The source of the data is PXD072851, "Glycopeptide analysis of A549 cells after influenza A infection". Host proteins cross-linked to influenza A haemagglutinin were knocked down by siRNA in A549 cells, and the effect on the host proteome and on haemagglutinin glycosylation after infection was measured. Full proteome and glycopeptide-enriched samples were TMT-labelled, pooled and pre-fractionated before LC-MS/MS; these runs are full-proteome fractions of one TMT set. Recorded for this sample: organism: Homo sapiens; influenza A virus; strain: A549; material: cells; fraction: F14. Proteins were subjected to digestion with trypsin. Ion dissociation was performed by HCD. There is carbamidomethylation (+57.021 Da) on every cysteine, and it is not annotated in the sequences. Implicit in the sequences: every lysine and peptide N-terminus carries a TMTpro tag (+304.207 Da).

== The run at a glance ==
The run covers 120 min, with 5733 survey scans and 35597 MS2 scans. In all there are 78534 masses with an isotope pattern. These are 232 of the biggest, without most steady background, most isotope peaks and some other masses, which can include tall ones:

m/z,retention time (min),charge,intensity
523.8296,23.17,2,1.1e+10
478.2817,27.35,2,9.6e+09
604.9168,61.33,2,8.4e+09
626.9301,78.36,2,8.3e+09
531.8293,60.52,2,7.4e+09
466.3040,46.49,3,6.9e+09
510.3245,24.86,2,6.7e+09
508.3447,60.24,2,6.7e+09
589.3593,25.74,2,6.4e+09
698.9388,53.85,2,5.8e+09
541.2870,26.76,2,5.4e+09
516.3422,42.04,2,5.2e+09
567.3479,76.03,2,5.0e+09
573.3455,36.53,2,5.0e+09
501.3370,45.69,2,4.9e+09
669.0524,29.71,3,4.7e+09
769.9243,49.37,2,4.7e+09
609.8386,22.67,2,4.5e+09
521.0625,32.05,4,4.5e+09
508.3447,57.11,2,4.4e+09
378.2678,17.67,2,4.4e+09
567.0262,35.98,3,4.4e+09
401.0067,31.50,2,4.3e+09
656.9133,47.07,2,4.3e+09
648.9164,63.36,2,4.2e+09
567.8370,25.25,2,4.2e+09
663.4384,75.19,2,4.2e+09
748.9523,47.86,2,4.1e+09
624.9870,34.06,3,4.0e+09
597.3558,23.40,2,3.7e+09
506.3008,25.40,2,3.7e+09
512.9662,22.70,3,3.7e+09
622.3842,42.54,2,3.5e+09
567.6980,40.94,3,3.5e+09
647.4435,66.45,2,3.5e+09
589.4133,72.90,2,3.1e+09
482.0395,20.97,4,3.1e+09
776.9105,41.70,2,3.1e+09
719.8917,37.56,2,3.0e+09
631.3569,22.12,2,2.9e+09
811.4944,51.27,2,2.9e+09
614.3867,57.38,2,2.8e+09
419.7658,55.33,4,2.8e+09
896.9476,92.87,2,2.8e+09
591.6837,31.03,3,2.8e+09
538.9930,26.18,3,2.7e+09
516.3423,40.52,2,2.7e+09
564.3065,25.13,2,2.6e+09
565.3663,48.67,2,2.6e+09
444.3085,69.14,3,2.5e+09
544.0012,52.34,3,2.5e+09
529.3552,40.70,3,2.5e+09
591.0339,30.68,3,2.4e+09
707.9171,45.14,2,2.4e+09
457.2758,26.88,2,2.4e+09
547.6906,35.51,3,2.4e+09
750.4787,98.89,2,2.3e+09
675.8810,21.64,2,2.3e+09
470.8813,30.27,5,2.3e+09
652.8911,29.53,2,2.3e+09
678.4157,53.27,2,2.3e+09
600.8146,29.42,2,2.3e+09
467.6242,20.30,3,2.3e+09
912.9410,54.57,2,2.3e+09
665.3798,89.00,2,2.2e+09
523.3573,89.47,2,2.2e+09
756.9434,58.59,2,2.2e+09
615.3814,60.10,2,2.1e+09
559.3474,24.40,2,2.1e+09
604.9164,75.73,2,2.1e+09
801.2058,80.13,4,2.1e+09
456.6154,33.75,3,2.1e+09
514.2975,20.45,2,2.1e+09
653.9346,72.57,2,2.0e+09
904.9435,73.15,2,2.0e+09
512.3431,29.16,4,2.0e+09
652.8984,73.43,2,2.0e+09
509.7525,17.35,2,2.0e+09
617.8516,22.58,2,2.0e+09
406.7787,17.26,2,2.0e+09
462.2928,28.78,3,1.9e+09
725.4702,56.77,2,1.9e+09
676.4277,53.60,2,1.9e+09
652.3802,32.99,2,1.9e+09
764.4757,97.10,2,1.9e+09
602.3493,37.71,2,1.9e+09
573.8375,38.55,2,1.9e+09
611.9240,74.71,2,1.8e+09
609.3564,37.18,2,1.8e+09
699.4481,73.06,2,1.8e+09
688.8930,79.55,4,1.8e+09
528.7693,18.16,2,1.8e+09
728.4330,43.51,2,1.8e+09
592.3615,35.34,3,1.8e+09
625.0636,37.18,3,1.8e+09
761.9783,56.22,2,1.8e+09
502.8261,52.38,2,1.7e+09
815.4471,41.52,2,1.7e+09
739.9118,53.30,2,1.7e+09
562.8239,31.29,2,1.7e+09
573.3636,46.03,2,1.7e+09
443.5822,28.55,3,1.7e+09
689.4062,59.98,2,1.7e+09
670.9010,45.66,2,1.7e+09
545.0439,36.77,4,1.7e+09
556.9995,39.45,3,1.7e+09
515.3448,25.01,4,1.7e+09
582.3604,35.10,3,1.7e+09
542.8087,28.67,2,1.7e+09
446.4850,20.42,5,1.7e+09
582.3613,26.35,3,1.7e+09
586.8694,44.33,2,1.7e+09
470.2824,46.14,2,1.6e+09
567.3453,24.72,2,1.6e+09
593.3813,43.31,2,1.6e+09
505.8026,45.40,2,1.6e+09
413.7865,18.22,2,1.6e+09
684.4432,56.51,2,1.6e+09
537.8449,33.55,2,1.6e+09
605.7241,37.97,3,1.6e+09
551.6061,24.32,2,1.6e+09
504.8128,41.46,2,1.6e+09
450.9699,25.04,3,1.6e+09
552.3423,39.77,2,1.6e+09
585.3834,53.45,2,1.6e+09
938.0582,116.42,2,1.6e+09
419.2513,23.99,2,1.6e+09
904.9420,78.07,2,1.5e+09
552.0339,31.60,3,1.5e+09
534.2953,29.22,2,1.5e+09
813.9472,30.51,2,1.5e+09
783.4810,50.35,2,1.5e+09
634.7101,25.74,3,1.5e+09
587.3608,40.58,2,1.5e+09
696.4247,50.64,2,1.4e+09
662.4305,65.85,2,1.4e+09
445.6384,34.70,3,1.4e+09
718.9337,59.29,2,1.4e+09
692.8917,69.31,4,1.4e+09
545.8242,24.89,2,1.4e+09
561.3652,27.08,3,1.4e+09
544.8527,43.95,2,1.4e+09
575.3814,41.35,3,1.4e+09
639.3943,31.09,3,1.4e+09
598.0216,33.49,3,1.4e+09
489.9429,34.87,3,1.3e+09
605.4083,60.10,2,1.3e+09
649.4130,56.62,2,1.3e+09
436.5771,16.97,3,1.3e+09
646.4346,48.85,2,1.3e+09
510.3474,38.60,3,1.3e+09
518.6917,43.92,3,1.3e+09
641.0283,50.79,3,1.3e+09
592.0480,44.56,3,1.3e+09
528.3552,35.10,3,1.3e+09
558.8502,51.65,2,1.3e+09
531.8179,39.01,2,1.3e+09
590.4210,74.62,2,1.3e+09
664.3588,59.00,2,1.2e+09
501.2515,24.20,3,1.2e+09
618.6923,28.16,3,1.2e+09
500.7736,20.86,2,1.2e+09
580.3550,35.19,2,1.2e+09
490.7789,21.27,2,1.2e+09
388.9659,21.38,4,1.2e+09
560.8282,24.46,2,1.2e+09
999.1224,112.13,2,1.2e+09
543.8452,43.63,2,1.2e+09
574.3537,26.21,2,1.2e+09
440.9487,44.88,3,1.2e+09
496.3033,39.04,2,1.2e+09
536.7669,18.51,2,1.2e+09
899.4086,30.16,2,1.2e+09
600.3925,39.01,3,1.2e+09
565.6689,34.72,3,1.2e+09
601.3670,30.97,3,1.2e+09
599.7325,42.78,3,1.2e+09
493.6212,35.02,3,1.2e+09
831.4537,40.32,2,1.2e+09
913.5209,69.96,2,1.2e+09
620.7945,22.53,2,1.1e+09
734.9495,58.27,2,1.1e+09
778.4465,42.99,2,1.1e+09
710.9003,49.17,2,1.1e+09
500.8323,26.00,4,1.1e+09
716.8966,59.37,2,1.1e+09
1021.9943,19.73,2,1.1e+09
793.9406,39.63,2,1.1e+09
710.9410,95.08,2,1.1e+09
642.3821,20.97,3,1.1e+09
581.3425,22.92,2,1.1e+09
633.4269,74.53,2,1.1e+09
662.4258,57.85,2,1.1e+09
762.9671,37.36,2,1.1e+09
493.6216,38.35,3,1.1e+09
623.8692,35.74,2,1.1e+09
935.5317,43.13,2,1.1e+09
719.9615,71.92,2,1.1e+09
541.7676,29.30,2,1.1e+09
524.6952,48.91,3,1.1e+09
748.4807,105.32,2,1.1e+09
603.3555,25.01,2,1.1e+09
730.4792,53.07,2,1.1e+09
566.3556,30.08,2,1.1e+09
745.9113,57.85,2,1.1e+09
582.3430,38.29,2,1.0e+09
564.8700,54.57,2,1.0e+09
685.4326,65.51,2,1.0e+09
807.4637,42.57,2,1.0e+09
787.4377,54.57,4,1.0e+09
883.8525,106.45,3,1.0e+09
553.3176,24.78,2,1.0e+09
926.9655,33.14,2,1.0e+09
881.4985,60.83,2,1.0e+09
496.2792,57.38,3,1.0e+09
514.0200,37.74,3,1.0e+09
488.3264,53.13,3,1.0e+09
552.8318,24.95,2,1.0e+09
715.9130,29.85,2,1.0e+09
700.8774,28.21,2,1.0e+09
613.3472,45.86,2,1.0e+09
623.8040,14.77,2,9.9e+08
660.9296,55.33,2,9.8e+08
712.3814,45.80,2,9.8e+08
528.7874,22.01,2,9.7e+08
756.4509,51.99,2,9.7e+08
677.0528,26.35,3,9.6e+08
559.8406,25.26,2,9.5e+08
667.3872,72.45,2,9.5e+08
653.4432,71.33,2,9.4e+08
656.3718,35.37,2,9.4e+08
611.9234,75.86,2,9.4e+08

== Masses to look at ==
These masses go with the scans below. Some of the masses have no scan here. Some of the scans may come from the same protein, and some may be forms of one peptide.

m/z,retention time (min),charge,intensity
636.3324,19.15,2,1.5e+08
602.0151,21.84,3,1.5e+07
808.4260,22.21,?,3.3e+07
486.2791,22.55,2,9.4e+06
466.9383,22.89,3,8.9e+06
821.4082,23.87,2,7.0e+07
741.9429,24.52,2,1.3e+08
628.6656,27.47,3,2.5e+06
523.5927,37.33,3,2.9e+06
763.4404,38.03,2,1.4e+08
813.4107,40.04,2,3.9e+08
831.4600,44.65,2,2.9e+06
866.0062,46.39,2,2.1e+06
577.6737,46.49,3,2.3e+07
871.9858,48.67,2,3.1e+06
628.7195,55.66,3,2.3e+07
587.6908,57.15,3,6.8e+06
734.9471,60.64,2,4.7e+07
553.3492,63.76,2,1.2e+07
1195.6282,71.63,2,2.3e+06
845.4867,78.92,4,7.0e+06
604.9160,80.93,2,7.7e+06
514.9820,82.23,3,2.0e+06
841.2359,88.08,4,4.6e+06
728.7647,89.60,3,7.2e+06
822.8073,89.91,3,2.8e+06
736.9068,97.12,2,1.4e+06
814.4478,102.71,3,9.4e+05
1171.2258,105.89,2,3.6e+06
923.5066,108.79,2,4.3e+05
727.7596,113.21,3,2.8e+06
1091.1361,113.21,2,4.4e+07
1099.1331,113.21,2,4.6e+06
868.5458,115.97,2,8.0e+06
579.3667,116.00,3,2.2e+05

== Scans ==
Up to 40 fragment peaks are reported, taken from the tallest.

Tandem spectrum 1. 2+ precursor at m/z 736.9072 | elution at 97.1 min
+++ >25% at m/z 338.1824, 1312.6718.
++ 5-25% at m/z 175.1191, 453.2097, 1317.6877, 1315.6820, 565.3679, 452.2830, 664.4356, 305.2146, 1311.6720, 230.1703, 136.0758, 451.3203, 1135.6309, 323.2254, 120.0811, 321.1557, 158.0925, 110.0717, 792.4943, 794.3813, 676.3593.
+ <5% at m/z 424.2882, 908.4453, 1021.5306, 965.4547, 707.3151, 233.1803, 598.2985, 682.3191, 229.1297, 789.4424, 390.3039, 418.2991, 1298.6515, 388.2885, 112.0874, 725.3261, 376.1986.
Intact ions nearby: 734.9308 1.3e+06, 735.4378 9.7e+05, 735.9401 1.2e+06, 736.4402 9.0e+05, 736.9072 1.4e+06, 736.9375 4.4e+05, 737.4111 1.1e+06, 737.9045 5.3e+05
Rank 1: FLVQLDDYR
Certainty: confident
Protein: WD repeat-containing protein 41 (WDR41, Q9HAD4)
Fragment annotation:
175.1191,y1
338.1824,y2
453.2097,y3
908.4453,y7
1021.5306,y8
452.2830,b1
565.3679,b2
664.4356,b3
792.4943,b4
1135.6309,b7
158.0925,y1-NH3
321.1557,y2-NH3
424.2882,a1
112.0874,imm(R-NH3)
120.0811,imm(F)
136.0758,imm(Y)
305.2146,cleaved tag

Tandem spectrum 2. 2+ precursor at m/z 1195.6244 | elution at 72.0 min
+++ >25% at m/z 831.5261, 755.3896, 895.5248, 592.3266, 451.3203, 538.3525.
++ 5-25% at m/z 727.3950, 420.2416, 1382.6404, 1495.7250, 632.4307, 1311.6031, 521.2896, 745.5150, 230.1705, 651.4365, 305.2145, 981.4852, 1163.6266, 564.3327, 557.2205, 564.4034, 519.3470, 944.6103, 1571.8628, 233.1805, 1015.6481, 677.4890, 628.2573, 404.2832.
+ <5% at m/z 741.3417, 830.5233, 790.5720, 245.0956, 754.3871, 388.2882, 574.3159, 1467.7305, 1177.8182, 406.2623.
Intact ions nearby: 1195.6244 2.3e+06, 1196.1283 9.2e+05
Rank 1: DTAYPETNDAIPM[Oxidation]ISK
Certainty: confident
Protein: Structural maintenance of chromosomes protein 3 (SMC3, Q9UQE7)
Fragment annotation:
451.3203,y1
538.3525,y2
651.4365,y3
895.5248,y5
420.2416,b1
521.2896,b2
592.3266,b3
755.3896,b4
981.4852,b6
1311.6031,b9
1382.6404,b10
1495.7250,b11
831.5261,y5-CH4SO
944.6103,y6-CH4SO
1015.6481,y7-CH4SO
1571.8628,y12-CH4SO
574.3159,b3-H2O
564.3327,a3
727.3950,a4
1467.7305,a11
1163.6266,parent-CH4SO++
245.0956,int PM[Oxidation]
557.2205,int PETND
628.2573,int PETNDA
305.2145,cleaved tag

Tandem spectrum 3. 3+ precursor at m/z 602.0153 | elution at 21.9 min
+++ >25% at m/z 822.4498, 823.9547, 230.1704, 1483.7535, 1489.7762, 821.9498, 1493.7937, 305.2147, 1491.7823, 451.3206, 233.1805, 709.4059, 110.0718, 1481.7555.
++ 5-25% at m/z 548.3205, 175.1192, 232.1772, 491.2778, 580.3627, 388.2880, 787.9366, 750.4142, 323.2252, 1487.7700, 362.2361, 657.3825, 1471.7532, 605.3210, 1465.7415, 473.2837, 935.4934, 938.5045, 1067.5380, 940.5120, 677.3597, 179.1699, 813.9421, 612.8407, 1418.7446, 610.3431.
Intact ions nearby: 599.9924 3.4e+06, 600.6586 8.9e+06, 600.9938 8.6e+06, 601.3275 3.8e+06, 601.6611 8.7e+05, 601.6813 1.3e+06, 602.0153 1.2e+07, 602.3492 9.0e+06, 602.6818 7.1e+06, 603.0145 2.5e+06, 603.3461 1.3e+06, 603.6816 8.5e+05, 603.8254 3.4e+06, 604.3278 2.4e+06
Rank 1: GEGKDEEK
Certainty: confident
Protein: KH domain-containing, RNA-binding, signal transduction-associated protein 3 (KHDRBS3, O75525)
Fragment annotation:
451.3206,y1
580.3627,y2
709.4059,y3
657.3825,y6++
362.2361,b1
491.2778,b2
548.3205,b5++
612.8407,b6++
677.3597,b7++
305.2147,cleaved tag

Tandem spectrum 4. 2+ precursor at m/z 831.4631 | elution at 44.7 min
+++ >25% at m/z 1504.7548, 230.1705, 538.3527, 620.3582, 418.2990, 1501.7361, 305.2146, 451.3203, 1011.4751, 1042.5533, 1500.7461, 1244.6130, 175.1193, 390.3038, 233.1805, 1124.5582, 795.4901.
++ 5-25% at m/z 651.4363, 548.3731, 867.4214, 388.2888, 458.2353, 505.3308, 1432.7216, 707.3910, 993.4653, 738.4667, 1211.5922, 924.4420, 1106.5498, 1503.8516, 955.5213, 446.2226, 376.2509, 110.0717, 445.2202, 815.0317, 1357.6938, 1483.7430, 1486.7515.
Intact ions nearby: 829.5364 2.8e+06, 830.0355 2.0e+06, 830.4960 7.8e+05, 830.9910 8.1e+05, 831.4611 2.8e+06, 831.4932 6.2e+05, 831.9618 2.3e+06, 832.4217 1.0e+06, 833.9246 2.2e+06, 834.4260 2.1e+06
Rank 1: LSDSCGSISK
Certainty: probable
Protein: G protein-regulated inducer of neurite outgrowth 3 (GPRIN3, Q6ZVF9)
Fragment annotation:
451.3203,y1
538.3527,y2
651.4363,y3
738.4667,y4
795.4901,y5
955.5213,y6
1042.5533,y7
1244.6130,y9
418.2990,b1
505.3308,b2
620.3582,b3
707.3910,b4
867.4214,b5
924.4420,b6
1011.4751,b7
1124.5582,b8
1211.5922,b9
993.4653,b7-H2O
1106.5498,b8-H2O
390.3038,a1
305.2146,cleaved tag

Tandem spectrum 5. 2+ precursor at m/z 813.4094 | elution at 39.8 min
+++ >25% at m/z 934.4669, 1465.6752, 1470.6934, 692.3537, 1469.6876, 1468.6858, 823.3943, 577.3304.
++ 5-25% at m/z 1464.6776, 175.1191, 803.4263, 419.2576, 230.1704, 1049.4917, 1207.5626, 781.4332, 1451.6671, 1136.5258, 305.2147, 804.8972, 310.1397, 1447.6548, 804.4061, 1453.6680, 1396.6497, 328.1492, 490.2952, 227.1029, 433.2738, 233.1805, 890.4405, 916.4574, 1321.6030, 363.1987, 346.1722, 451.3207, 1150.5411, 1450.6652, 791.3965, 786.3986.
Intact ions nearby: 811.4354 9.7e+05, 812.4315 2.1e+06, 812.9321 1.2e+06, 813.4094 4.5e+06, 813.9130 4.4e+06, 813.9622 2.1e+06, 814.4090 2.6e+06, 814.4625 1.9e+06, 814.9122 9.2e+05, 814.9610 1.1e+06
Rank 1: NASDMPETITSR
Certainty: confident
Protein: Signal peptide peptidase (HM13, Q8TCT9)
Fragment annotation:
175.1191,y1
363.1987,y3
803.4263,y7
934.4669,y8
1136.5258,y10
1207.5626,y11
419.2576,b1
490.2952,b2
577.3304,b3
692.3537,b4
823.3943,b5
1049.4917,b7
1150.5411,b8
346.1722,y3-NH3
786.3986,y7-NH3
916.4574,y8-H2O
804.4061,parent-H2O++
804.8972,parent-NH3++
227.1029,int PE
310.1397,int PET-H2O
328.1492,int PET
305.2147,cleaved tag

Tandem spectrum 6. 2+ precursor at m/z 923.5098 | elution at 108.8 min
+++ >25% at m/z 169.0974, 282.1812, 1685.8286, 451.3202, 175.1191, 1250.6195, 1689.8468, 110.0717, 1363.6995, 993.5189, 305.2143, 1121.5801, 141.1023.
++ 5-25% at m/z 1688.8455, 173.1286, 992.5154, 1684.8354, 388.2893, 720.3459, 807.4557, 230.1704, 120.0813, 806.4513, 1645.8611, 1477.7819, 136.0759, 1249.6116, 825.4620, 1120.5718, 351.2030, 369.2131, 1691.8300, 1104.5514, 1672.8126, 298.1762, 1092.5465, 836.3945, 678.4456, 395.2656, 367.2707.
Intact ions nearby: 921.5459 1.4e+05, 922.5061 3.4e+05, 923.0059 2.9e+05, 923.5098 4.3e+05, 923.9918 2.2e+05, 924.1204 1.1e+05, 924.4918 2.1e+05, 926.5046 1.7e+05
Rank 1: unassigned

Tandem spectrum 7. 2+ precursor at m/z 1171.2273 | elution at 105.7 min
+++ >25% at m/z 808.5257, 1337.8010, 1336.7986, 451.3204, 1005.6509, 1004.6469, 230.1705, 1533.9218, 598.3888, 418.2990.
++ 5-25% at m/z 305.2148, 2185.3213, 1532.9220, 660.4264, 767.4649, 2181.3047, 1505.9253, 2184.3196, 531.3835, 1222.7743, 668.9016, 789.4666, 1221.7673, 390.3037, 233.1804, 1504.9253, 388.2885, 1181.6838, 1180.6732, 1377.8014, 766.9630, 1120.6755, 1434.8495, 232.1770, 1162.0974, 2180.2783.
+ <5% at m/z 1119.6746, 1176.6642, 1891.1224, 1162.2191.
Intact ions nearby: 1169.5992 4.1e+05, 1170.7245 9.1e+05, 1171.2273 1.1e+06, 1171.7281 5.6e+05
Rank 1: LLEEKDPVPLFK picked at isotope +1
Certainty: confident
Protein: Large ribosomal subunit protein bL28m (MRPL28, Q13084)
Fragment annotation:
451.3204,y1
598.3888,y2
808.5257,y4
1004.6469,y6
1119.6746,y7
418.2990,b1
531.3835,b2
660.4264,b3
789.4666,b4
1221.7673,b5
1336.7986,b6
668.9016,b6++
1532.9220,b8
766.9630,b8++
390.3037,a1
1504.9253,a8
1162.2191,parent-NH3++
305.2148,cleaved tag
767.4649,b8++ 13C
1005.6509,y6 13C
1120.6755,y7 13C
1222.7743,b5 13C
1337.8010,b6 13C
1505.9253,a8 13C
1533.9218,b8 13C

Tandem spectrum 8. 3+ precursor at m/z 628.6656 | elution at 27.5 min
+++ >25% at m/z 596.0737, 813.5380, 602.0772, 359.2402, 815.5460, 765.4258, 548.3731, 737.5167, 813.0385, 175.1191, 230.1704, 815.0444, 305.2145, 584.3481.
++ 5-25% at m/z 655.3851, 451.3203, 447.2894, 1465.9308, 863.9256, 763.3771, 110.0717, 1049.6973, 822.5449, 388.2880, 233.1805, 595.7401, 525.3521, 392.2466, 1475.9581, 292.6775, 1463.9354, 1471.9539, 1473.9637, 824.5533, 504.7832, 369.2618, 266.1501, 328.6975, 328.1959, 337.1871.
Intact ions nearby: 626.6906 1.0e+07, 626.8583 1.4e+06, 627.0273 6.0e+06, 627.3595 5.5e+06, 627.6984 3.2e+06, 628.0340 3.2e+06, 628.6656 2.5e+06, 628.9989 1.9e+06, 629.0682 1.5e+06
Rank 1: SPEEESRPPPDLAR
Certainty: probable
Protein: RNA polymerase II-associated protein 1 (RPAP1, Q9BWH6)
Fragment annotation:
175.1191,y1
359.2402,y3
765.4258,y7
504.7832,y9++
392.2466,b1
763.3771,b11++
305.2145,cleaved tag

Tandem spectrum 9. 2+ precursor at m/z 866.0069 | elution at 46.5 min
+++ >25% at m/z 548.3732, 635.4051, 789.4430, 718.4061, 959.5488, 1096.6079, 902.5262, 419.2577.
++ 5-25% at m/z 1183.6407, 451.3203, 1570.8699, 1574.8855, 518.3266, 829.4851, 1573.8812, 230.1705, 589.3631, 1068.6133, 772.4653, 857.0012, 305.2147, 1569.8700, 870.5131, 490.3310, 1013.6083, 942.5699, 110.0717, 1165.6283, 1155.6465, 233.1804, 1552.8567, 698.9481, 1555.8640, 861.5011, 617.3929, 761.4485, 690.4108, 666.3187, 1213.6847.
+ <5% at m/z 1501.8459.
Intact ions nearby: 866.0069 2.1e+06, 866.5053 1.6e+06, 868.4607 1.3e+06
Rank 1: NVAEALGHSPK
Certainty: confident
Protein: Interferon regulatory factor 2-binding protein 1 (IRF2BP1, Q8IU81)
Fragment annotation:
451.3203,y1
548.3732,y2
635.4051,y3
772.4653,y4
829.4851,y5
942.5699,y6
1013.6083,y7
1213.6847,y9
419.2577,b1
518.3266,b2
589.3631,b3
718.4061,b4
789.4430,b5
902.5262,b6
959.5488,b7
1096.6079,b8
1183.6407,b9
617.3929,y3-H2O
1165.6283,b9-H2O
490.3310,a2
690.4108,a4
761.4485,a5
1068.6133,a8
1155.6465,a9
857.0012,parent-H2O++
110.0717,imm(H)
305.2147,cleaved tag

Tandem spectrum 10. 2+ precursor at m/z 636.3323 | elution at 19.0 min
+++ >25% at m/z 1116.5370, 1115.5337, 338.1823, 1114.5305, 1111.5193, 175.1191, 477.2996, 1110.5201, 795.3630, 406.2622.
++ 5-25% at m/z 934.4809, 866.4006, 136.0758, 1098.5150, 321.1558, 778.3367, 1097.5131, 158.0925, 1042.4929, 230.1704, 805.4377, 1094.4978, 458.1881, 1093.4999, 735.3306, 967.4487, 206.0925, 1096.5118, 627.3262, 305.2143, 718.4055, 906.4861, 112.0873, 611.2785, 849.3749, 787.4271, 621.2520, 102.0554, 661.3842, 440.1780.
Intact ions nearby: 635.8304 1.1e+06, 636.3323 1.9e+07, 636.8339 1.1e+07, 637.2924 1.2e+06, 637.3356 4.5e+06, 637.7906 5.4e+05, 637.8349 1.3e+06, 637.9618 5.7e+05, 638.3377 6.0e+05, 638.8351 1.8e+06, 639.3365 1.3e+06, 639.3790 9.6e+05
Rank 1: TAPSGSEYR
Certainty: confident
Protein: Pleiotropic regulator 1 (PLRG1, O43660)
Fragment annotation:
175.1191,y1
338.1823,y2
611.2785,y5
795.3630,y7
866.4006,y8
406.2622,b1
477.2996,b2
661.3842,b4
718.4055,b5
805.4377,b6
934.4809,b7
158.0925,y1-NH3
321.1558,y2-NH3
778.3367,y7-NH3
849.3749,y8-NH3
787.4271,b6-H2O
906.4861,a7
627.3262,parent-H2O++
458.1881,int PSGSE
621.2520,int PSGSEY
102.0554,imm(E)
112.0873,imm(R-NH3)
136.0758,imm(Y)
305.2143,cleaved tag

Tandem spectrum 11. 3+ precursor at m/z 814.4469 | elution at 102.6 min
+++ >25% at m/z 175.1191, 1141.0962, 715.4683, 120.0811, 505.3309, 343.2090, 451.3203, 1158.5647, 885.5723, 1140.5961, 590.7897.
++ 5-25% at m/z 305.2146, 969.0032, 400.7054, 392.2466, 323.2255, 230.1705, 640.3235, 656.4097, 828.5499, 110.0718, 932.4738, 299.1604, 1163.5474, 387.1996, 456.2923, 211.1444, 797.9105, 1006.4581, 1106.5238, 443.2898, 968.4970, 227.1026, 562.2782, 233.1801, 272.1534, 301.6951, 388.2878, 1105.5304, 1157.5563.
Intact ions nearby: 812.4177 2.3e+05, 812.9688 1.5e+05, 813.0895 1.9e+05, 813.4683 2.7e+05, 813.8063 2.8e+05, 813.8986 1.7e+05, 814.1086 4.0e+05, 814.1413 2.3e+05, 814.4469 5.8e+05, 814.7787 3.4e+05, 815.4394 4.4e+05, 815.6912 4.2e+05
Rank 1: unassigned

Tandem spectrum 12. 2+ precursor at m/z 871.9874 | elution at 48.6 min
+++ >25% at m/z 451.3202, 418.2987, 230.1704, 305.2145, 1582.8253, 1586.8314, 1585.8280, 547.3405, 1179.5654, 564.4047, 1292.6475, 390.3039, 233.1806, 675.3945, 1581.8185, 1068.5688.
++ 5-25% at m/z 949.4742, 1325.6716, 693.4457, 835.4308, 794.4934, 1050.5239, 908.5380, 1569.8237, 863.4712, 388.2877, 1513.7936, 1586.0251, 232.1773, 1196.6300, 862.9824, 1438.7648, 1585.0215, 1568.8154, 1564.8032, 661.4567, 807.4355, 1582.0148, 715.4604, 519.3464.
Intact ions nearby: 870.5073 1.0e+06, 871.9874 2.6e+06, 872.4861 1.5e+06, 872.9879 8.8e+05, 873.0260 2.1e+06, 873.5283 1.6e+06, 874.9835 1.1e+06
Rank 1: LEQCNTELK
Certainty: confident
Protein: Structural maintenance of chromosomes protein 3 (SMC3, Q9UQE7)
Fragment annotation:
451.3202,y1
564.4047,y2
693.4457,y3
794.4934,y4
908.5380,y5
1068.5688,y6
1196.6300,y7
1325.6716,y8
418.2987,b1
547.3405,b2
675.3945,b3
835.4308,b4
949.4742,b5
1050.5239,b6
1179.5654,b7
1292.6475,b8
390.3039,a1
519.3464,a2
807.4355,a4
862.9824,parent-H2O++
863.4712,parent-NH3++
305.2145,cleaved tag

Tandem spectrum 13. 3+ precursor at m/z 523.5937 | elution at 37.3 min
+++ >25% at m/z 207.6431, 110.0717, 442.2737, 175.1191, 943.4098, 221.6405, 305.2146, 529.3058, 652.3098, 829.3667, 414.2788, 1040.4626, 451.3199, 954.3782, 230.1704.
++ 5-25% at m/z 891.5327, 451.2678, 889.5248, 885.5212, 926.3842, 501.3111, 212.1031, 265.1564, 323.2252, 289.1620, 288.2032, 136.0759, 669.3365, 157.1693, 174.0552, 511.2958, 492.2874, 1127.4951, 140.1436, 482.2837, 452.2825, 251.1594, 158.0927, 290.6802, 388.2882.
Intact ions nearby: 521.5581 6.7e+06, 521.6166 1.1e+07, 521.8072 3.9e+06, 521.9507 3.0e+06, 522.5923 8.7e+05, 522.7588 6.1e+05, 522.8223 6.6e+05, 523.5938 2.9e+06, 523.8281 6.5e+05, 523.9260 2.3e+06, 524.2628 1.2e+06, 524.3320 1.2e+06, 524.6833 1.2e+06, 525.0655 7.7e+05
Rank 1: HSPNCW[Dioxidation]YLR
Certainty: probable
Protein: Small ribosomal subunit protein mS27 (MRPS27, Q92552)
Fragment annotation:
175.1191,y1
288.2032,y2
451.2678,y3
669.3365,y4
829.3667,y5
943.4098,y6
1040.4626,y7
1127.4951,y8
442.2737,b1
221.6405,b1++
529.3058,b2
265.1564,b2++
158.0927,y1-NH3
652.3098,y4-NH3
926.3842,y6-NH3
511.2958,b2-H2O
414.2788,a1
501.3111,a2
212.1031,int PN
110.0717,imm(H)
136.0759,imm(Y)
305.2146,cleaved tag

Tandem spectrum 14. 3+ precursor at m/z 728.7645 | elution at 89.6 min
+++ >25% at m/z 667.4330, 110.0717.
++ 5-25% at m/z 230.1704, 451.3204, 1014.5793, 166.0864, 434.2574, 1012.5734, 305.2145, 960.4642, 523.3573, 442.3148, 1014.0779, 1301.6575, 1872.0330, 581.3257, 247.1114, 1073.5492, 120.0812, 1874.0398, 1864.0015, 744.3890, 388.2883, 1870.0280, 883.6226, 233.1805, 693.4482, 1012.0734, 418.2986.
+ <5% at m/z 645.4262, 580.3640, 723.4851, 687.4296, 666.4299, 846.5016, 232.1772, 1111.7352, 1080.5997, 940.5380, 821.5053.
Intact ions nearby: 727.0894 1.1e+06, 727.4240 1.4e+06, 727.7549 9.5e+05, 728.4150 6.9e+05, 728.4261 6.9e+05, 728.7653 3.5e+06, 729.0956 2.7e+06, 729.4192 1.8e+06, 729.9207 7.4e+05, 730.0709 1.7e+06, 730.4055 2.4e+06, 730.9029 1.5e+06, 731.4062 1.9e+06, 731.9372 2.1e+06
Rank 1: EFYSEILDKK
Certainty: confident
Protein: Large ribosomal subunit protein bL28m (MRPL28, Q13084)
Fragment annotation:
451.3204,y1
883.6226,y2
442.3148,y2++
1111.7352,y4
434.2574,b1
581.3257,b2
744.3890,b3
960.4642,b5
1073.5492,b6
1301.6575,b8
120.0812,imm(F)
305.2145,cleaved tag

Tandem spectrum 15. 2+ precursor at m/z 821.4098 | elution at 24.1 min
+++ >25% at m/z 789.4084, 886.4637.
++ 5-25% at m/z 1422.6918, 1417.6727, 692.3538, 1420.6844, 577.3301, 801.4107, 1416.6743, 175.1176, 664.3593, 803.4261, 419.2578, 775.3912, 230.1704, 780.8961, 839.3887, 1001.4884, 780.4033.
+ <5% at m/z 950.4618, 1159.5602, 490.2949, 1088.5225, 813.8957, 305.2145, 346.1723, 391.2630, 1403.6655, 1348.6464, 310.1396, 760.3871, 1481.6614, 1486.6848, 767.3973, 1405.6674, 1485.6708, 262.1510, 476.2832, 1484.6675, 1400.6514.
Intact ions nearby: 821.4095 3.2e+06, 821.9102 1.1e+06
Relative to scan 5, this peptide measures about 16.00 Da heavier. Shared peaks include scan 5's b1, b2, b3, b4, y1 and y7. Shifted by that mass: that scan's b5 to 839.3887, y8 to 950.4618.
Rank 1: NASDM[Oxidation]PETITSR
Certainty: confident
Protein: Signal peptide peptidase (HM13, Q8TCT9)
Fragment annotation:
175.1176,y1
262.1510,y2
476.2832,y4
803.4261,y7
950.4618,y8
419.2578,b1
490.2949,b2
577.3301,b3
692.3538,b4
839.3887,b5
346.1723,y3-NH3
886.4637,y8-CH4SO
1001.4884,y9-CH4SO
1088.5225,y10-CH4SO
1159.5602,y11-CH4SO
775.3912,b5-CH4SO
391.2630,a1
664.3593,a4
789.4084,parent-CH4SO++
305.2145,cleaved tag

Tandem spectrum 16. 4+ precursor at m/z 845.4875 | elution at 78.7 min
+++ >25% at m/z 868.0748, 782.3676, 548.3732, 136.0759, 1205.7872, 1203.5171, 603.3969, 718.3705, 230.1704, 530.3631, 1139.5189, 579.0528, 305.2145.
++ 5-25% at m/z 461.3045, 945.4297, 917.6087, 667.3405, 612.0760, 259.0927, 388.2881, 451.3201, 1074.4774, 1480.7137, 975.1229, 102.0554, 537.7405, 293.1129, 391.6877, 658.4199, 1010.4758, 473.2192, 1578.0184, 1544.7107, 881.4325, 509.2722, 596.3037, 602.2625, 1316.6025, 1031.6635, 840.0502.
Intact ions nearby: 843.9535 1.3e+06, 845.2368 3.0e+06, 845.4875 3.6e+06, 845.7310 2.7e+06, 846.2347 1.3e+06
Rank 1: GM[Oxidation]SADYEEILDVPKPQKPK picked at isotope +1
Certainty: confident
Protein: Zinc finger CCHC domain-containing protein 9 (ZCCHC9, Q8N567)
Fragment annotation:
451.3201,y1
548.3732,y2
1205.7872,y5
603.3969,y5++
868.0748,y7++
579.0528,y7+++
917.6087,y8++
612.0760,y8+++
975.1229,y9++
1031.6635,y10++
509.2722,b2
596.3037,b3
667.3405,b4
782.3676,b5
945.4297,b6
1074.4774,b7
1203.5171,b8
1316.6025,b9
1544.7107,b11
530.3631,y2-H2O
718.3705,b5-CH4SO
881.4325,b6-CH4SO
1010.4758,b7-CH4SO
1139.5189,b8-CH4SO
1480.7137,b11-CH4SO
259.0927,int EE
293.1129,int YE
658.4199,int KPQ
102.0554,imm(E)
136.0759,imm(Y)
305.2145,cleaved tag

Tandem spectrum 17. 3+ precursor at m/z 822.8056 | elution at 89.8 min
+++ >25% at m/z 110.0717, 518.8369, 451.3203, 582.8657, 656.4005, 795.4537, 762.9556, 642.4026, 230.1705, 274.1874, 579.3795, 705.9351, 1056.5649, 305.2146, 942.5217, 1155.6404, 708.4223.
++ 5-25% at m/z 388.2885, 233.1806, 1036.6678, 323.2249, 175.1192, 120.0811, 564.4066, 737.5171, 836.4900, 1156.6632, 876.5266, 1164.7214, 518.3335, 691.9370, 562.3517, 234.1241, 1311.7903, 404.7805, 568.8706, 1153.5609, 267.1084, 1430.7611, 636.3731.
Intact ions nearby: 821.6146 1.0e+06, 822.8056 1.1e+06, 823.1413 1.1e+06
Rank 1: KALDQFVNFSEQK
Certainty: probable
Protein: Structural maintenance of chromosomes protein 3 (SMC3, Q9UQE7)
Fragment annotation:
451.3203,y1
579.3795,y2
708.4223,y3
795.4537,y4
942.5217,y5
1056.5649,y6
1155.6404,y7
1430.7611,y9
737.5171,b1
404.7805,b2++
1036.6678,b4
518.8369,b4++
1164.7214,b5
582.8657,b5++
1311.7903,b6
656.4005,b6++
705.9351,b7++
762.9556,b8++
836.4900,b9++
562.3517,y2-NH3
120.0811,imm(F)
305.2146,cleaved tag

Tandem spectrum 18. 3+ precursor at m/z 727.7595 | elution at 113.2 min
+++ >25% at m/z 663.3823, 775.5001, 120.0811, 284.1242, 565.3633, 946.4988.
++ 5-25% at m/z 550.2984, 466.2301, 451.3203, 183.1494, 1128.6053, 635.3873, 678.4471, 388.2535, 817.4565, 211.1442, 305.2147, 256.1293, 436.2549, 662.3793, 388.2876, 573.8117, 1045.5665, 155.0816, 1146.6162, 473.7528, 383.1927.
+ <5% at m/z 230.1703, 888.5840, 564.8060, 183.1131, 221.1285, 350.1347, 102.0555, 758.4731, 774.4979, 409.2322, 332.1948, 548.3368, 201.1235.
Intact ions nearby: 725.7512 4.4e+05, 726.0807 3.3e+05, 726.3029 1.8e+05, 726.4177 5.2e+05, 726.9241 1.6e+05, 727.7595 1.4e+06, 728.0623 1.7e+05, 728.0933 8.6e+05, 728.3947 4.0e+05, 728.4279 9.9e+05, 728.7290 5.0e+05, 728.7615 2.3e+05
Rank 1: MNLPGEVTFLPLNK
Certainty: confident
Protein: Structural maintenance of chromosomes protein 3 (SMC3, Q9UQE7)
Fragment annotation:
451.3203,y1
565.3633,y2
678.4471,y3
775.5001,y4
388.2535,y4++
888.5840,y5
436.2549,b1
550.2984,b2
663.3823,b3
817.4565,b5
946.4988,b6
1045.5665,b7
1146.6162,b8
548.3368,y2-NH3
758.4731,y4-NH3
1128.6053,b8-H2O
635.3873,a3
155.0816,int PG
183.1131,int VT-H2O
183.1494,int LP-CO
201.1235,int VT
211.1442,int LP
284.1242,int PGE
383.1927,int PGEV
102.0555,imm(E)
120.0811,imm(F)
305.2147,cleaved tag

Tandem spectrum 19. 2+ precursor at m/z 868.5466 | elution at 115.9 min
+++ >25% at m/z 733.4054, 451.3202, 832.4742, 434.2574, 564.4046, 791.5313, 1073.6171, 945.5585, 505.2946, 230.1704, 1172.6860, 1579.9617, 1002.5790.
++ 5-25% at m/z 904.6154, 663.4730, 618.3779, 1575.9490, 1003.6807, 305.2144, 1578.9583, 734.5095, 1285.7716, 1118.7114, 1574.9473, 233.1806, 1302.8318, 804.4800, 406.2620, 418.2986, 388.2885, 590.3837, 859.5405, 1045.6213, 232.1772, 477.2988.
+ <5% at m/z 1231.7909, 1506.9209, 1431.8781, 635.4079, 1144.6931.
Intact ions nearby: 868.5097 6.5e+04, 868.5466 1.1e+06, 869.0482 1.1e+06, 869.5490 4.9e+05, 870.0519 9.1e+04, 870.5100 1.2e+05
Rank 1: EALDVLGAVLK
Certainty: confident
Protein: Small ribosomal subunit protein mS27 (MRPS27, Q92552)
Fragment annotation:
451.3202,y1
564.4046,y2
663.4730,y3
734.5095,y4
791.5313,y5
904.6154,y6
1003.6807,y7
1118.7114,y8
1231.7909,y9
1302.8318,y10
434.2574,b1
505.2946,b2
618.3779,b3
733.4054,b4
832.4742,b5
945.5585,b6
1002.5790,b7
1073.6171,b8
1172.6860,b9
1285.7716,b10
406.2620,a1
477.2988,a2
590.3837,a3
804.4800,a5
1045.6213,a8
1144.6931,a9
859.5405,parent-H2O++
305.2144,cleaved tag

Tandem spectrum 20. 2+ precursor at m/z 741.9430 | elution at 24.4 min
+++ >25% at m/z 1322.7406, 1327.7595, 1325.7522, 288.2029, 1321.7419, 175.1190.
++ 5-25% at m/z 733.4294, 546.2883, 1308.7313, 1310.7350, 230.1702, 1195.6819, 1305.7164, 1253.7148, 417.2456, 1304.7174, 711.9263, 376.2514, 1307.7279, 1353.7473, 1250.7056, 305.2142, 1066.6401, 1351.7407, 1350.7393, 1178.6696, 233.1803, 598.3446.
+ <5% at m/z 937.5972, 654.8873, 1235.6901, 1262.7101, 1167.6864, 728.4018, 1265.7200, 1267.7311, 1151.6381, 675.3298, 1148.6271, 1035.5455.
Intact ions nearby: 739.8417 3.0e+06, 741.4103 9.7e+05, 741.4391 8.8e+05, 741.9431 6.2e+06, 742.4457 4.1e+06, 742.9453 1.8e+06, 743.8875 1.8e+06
Rank 1: AKEEELR
Certainty: confident
Protein: KH domain-containing, RNA-binding, signal transduction-associated protein 3 (KHDRBS3, O75525) (or a close relative)
Fragment annotation:
175.1190,y1
288.2029,y2
417.2456,y3
546.2883,y4
675.3298,y5
376.2514,b1
937.5972,b3
1066.6401,b4
1195.6819,b5
598.3446,b5++
654.8873,b6++
1167.6864,a5
733.4294,parent-NH3++
305.2142,cleaved tag

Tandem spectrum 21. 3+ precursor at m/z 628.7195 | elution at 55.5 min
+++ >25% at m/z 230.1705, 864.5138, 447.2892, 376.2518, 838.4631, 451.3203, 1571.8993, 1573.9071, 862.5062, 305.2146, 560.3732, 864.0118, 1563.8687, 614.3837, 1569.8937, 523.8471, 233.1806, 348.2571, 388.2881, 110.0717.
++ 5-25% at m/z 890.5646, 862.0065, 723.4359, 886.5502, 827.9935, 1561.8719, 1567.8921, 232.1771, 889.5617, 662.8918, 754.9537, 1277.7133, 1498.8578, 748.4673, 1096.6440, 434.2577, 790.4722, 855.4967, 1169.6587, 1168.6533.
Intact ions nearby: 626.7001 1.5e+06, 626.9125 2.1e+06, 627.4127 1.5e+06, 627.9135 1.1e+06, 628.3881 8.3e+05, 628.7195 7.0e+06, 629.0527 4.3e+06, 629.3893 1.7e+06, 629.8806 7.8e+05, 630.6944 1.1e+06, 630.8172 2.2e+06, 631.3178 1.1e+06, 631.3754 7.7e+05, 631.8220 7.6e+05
Rank 1: AAIYDKYK
Certainty: confident
Protein: Large ribosomal subunit protein bL28m (MRPL28, Q13084)
Fragment annotation:
451.3203,y1
614.3837,y2
523.8471,y3++
662.8918,y5++
754.9537,y7++
376.2518,b1
447.2892,b2
560.3732,b3
723.4359,b4
838.4631,b5
348.2571,a1
305.2146,cleaved tag

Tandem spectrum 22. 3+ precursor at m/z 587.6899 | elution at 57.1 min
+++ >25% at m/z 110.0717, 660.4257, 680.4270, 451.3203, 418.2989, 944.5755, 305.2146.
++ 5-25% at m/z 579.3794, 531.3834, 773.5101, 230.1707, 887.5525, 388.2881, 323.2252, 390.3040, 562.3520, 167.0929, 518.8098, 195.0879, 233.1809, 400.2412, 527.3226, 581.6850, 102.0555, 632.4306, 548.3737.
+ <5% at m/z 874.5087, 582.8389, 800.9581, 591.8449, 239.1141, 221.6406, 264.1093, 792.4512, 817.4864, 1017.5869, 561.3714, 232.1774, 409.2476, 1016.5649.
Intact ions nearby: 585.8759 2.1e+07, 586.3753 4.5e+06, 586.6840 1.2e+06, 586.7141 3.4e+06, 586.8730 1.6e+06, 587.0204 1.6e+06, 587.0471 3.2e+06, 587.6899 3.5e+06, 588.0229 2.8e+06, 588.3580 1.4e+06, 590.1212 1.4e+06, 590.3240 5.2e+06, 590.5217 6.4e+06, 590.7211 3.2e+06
Rank 1: LLELNGHTQK
Certainty: confident
Protein: WD repeat-containing protein 41 (WDR41, Q9HAD4)
Fragment annotation:
451.3203,y1
579.3794,y2
680.4270,y3
817.4864,y4
409.2476,y4++
874.5087,y5
418.2989,b1
531.3834,b2
660.4257,b3
773.5101,b4
887.5525,b5
944.5755,b6
591.8449,b8++
561.3714,y2-H2O
562.3520,y2-NH3
400.2412,y4-H2O++
582.8389,b8-H2O++
390.3040,a1
632.4306,a3
581.6850,parent-H2O+++
167.0929,int GH-CO
195.0879,int GH
239.1141,int HT
102.0555,imm(E)
110.0717,imm(H)
305.2146,cleaved tag

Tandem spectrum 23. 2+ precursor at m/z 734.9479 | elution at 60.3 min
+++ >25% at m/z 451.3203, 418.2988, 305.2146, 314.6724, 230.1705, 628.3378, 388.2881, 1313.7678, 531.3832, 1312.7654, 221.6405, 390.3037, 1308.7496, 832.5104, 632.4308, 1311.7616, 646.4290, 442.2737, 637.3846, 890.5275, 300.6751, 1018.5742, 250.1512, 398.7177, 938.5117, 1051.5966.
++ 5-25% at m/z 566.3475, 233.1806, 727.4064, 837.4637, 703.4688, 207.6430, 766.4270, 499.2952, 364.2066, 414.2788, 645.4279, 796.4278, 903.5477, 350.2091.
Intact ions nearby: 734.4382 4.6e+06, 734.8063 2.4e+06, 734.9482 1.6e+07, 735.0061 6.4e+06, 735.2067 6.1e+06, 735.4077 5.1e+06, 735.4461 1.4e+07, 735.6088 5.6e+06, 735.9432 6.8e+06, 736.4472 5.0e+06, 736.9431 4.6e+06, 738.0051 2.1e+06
Rank 1: LLTAEADK
Certainty: confident
Protein: Pleiotropic regulator 1 (PLRG1, O43660)
Fragment annotation:
451.3203,y1
566.3475,y2
637.3846,y3
766.4270,y4
837.4637,y5
938.5117,y6
1051.5966,y7
418.2988,b1
531.3832,b2
632.4308,b3
703.4688,b4
832.5104,b5
903.5477,b6
1018.5742,b7
390.3037,a1
305.2146,cleaved tag

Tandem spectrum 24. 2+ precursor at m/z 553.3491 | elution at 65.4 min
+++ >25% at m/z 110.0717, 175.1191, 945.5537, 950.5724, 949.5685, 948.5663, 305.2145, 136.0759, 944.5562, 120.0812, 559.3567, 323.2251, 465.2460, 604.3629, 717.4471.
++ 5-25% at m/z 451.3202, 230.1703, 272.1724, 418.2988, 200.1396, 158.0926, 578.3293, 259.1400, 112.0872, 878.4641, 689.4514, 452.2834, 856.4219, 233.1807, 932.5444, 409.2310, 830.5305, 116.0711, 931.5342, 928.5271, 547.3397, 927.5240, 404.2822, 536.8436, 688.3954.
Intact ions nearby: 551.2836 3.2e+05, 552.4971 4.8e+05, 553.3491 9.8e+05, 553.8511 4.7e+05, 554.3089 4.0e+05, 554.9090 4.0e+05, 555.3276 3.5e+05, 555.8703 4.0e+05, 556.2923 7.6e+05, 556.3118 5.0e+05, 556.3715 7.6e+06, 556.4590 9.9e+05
Rank 1: LEGIITR
Certainty: probable
Runners-up: IEGILTR (unlikely)
Protein: Structural maintenance of chromosomes protein 3 (SMC3, Q9UQE7) (or a close relative)
Fragment annotation, taking the likeliest candidate:
175.1191,y1
559.3567,y5
688.3954,y6
418.2988,b1
547.3397,b2
604.3629,b3
717.4471,b4
830.5305,b5
158.0926,y1-NH3
259.1400,y2-NH3
689.4514,a4
112.0872,imm(R-NH3)
305.2145,cleaved tag

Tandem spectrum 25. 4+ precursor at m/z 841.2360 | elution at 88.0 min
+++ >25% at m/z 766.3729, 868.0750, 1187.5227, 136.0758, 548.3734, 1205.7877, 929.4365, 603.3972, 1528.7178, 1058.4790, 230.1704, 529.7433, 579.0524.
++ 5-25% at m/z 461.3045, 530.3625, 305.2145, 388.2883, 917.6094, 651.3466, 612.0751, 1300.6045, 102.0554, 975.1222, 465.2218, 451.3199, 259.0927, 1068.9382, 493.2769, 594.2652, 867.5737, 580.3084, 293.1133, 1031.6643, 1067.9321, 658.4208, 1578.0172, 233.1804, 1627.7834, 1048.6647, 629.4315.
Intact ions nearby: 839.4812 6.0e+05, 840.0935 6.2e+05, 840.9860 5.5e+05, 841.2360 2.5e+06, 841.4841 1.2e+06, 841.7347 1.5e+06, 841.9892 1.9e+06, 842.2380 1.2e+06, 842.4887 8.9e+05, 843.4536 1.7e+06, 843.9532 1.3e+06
Rank 1: GMSADYEEILDVPKPQKPK
Certainty: confident
Protein: Zinc finger CCHC domain-containing protein 9 (ZCCHC9, Q8N567)
Fragment annotation:
451.3199,y1
548.3734,y2
1205.7877,y5
603.3972,y5++
868.0750,y7++
579.0524,y7+++
917.6094,y8++
612.0751,y8+++
975.1222,y9++
1031.6643,y10++
493.2769,b2
580.3084,b3
651.3466,b4
766.3729,b5
929.4365,b6
1058.4790,b7
1187.5227,b8
1300.6045,b9
1528.7178,b11
1627.7834,b12
530.3625,y2-H2O
259.0927,int EE
293.1133,int YE
629.4315,int VPK
658.4208,int KPQ
102.0554,imm(E)
136.0758,imm(Y)
305.2145,cleaved tag

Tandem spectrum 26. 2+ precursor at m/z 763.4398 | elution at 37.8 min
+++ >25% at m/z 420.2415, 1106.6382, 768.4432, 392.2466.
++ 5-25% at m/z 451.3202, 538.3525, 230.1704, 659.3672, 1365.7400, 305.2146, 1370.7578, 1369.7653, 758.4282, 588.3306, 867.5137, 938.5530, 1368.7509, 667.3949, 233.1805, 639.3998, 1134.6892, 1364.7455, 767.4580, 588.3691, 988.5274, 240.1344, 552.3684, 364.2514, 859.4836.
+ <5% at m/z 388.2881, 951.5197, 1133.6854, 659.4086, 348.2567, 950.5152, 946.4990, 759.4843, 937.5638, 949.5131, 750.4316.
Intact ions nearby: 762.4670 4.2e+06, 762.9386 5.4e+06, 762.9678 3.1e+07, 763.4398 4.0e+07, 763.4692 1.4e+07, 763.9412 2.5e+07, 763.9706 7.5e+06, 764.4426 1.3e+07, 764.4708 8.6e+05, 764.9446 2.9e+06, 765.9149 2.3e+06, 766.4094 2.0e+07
Rank 1: DPAAVTESK
Certainty: confident
Protein: Signal peptide peptidase (HM13, Q8TCT9)
Fragment annotation:
451.3202,y1
538.3525,y2
667.3949,y3
768.4432,y4
867.5137,y5
938.5530,y6
1106.6382,y8
420.2415,b1
588.3306,b3
659.3672,b4
859.4836,b6
988.5274,b7
750.4316,y4-H2O
392.2466,a1
240.1344,int PAA
305.2146,cleaved tag
Probable second peptide in the scan: SPVAVQSTK [z=2] - y2 552.3684, b3 588.3691, y3 639.3998, b4 659.4086, y4 767.4580, y6 937.5638, y8 1133.6854

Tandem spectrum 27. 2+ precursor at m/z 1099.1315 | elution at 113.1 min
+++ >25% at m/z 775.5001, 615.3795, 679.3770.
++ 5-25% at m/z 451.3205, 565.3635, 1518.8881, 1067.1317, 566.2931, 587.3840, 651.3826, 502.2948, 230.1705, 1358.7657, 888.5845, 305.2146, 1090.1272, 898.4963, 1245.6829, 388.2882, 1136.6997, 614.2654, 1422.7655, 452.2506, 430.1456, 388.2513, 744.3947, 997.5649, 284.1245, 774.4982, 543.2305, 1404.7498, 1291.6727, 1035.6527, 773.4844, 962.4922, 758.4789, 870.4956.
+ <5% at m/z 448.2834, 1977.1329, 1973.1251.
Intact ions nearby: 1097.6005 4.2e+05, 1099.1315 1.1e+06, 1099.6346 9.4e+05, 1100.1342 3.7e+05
Relative to scan 18, the neutral mass is about 15.99 Da heavier. Recurring here: scan 18's y1, y2, y4 and y5. Shifted by that mass: that scan's b1 to 452.2506, b2 to 566.2931, b3 to 679.3770, b6 to 962.4922.
Rank 1: M[Oxidation]NLPGEVTFLPLNK
Certainty: confident
Protein: Structural maintenance of chromosomes protein 3 (SMC3, Q9UQE7)
Fragment annotation:
451.3205,y1
565.3635,y2
775.5001,y4
888.5845,y5
1035.6527,y6
1136.6997,y7
1518.8881,y11
452.2506,b1
566.2931,b2
679.3770,b3
962.4922,b6
1422.7655,b10
758.4789,y4-NH3
502.2948,b2-CH4SO
615.3795,b3-CH4SO
898.4963,b6-CH4SO
997.5649,b7-CH4SO
1245.6829,b9-CH4SO
1291.6727,b9-H2O
1358.7657,b10-CH4SO
1404.7498,b10-H2O
651.3826,a3
1067.1317,parent-CH4SO++
1090.1272,parent-H2O++
284.1245,int PGE
305.2146,cleaved tag

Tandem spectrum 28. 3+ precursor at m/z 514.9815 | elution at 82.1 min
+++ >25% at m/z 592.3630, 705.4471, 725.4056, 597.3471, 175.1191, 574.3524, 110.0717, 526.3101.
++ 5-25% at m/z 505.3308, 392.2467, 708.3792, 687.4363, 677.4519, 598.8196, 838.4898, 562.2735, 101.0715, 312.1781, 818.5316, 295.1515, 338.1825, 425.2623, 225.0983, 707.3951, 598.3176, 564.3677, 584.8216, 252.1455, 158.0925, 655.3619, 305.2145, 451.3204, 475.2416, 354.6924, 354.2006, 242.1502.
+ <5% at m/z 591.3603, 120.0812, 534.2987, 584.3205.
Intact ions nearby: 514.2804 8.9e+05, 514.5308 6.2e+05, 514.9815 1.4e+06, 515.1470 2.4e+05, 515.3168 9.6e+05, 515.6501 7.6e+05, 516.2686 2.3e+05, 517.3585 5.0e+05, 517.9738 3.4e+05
Rank 1: SLSLLQATLHR
Certainty: confident
Protein: Dynactin subunit 1 (DCTN1, Q14203)
Fragment annotation:
175.1191,y1
312.1781,y2
425.2623,y3
526.3101,y4
597.3471,y5
725.4056,y6
838.4898,y7
392.2467,b1
505.3308,b2
592.3630,b3
705.4471,b4
818.5316,b5
158.0925,y1-NH3
295.1515,y2-NH3
707.3951,y6-H2O
708.3792,y6-NH3
354.2006,y6-H2O++
354.6924,y6-NH3++
574.3524,b3-H2O
687.4363,b4-H2O
564.3677,a3
677.4519,a4
242.1502,int LQ
101.0715,imm(Q)
110.0717,imm(H)
305.2145,cleaved tag

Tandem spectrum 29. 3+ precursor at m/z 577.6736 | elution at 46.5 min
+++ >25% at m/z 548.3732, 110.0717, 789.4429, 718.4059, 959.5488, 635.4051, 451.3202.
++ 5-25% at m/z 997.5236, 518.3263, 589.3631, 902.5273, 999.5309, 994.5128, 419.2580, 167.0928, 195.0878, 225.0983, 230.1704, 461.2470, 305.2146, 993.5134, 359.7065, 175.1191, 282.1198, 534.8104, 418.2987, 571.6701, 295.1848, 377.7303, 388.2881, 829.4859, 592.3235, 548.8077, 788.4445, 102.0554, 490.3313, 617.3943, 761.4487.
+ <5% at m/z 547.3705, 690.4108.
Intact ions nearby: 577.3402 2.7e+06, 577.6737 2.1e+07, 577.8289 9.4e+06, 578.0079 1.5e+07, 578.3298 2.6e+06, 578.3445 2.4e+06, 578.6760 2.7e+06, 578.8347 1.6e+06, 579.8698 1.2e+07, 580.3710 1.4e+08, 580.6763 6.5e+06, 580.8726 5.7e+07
The same neutral mass as scan 9, at another charge and at about the same time. Shared peaks include scan 9's b4, b5, b6, b7, y1, y2, y3 and y5.
Rank 1: NVAEALGHSPK
Certainty: confident
Protein: Interferon regulatory factor 2-binding protein 1 (IRF2BP1, Q8IU81)
Fragment annotation:
451.3202,y1
548.3732,y2
635.4051,y3
829.4859,y5
419.2580,b1
518.3263,b2
589.3631,b3
718.4059,b4
789.4429,b5
902.5273,b6
959.5488,b7
548.8077,b8++
592.3235,b9++
617.3943,y3-H2O
377.7303,y4-H2O++
490.3313,a2
690.4108,a4
761.4487,a5
571.6701,parent-H2O+++
167.0928,int GH-CO
195.0878,int GH
225.0983,int HS
282.1198,int GHS
102.0554,imm(E)
110.0717,imm(H)
305.2146,cleaved tag

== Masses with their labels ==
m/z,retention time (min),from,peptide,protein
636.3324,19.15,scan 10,TAPSGSEYR,PLRG1
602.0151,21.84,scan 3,GEGKDEEK,KHDRBS3
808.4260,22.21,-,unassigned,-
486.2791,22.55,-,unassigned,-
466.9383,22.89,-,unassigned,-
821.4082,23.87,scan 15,NASDM[Oxidation]PETITSR,HM13
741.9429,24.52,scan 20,AKEEELR,KHDRBS3 (or a close relative)
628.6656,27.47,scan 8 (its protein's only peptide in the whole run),SPEEESRPPPDLAR,RPAP1 (rests on one peptide)
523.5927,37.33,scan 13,HSPNCW[Dioxidation]YLR,MRPS27
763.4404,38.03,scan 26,DPAAVTESK,HM13
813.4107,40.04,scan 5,NASDMPETITSR,HM13
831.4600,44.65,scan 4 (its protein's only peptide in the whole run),LSDSCGSISK,GPRIN3 (rests on one peptide)
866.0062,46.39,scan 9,NVAEALGHSPK,IRF2BP1
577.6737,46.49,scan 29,NVAEALGHSPK,IRF2BP1
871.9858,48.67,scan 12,LEQCNTELK,SMC3
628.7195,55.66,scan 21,AAIYDKYK,MRPL28
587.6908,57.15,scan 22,LLELNGHTQK,WDR41
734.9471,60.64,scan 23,LLTAEADK,PLRG1
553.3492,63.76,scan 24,LEGIITR,SMC3 (or a close relative)
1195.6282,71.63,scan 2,DTAYPETNDAIPM[Oxidation]ISK,SMC3
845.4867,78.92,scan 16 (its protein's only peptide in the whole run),GM[Oxidation]SADYEEILDVPKPQKPK picked at isotope +1,ZCCHC9 (rests on one peptide)
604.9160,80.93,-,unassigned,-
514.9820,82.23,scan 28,SLSLLQATLHR,DCTN1
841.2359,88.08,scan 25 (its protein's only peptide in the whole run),GMSADYEEILDVPKPQKPK,ZCCHC9 (rests on one peptide)
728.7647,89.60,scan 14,EFYSEILDKK,MRPL28
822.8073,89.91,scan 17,KALDQFVNFSEQK,SMC3
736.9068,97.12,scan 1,FLVQLDDYR,WDR41
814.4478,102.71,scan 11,unassigned,-
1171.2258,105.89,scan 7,LLEEKDPVPLFK picked at isotope +1,MRPL28
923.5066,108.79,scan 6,unassigned,-
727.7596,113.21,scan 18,MNLPGEVTFLPLNK,SMC3
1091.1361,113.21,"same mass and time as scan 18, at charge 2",MNLPGEVTFLPLNK,SMC3
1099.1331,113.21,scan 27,M[Oxidation]NLPGEVTFLPLNK,SMC3
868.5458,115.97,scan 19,EALDVLGAVLK,MRPS27
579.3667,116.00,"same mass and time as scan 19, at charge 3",EALDVLGAVLK,MRPS27

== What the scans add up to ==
- Scans 1 and 22: 2 peptides of WD repeat-containing protein 41 (WDR41, Q9HAD4). These scans cover residues 48-56 and 77-86 of its 459 residues.
- Scans 2, 12, 17, 18, 24 and 27: 5 peptides of Structural maintenance of chromosomes protein 3 (SMC3, Q9UQE7). These scans cover residues 579-592, 597-612, 821-827, 969-977 and 985-997 of its 1217 residues. 1 of the peptides could also come from a close relative.
- Scans 3 and 20: 2 peptides of KH domain-containing, RNA-binding, signal transduction-associated protein 3 (KHDRBS3, O75525). These scans cover residues 37-44 and 107-113 of its 346 residues. 1 of the peptides could also come from a close relative.
- Scans 5, 15 and 26: 2 peptides of Signal peptide peptidase (HM13, Q8TCT9). These scans cover residues 62-73 and 353-361 of its 377 residues.
- Scans 7, 14 and 21: 3 peptides of Large ribosomal subunit protein bL28m (MRPL28, Q13084). These scans cover residues 113-122, 185-192 and 217-228 of its 256 residues.
- Scans 10 and 23: 2 peptides of Pleiotropic regulator 1 (PLRG1, O43660). These scans cover residues 141-149 and 477-484 of its 514 residues.
- Scans 13 and 19: 2 peptides of Small ribosomal subunit protein mS27 (MRPS27, Q92552). These scans cover residues 97-105 and 278-288 of its 414 residues.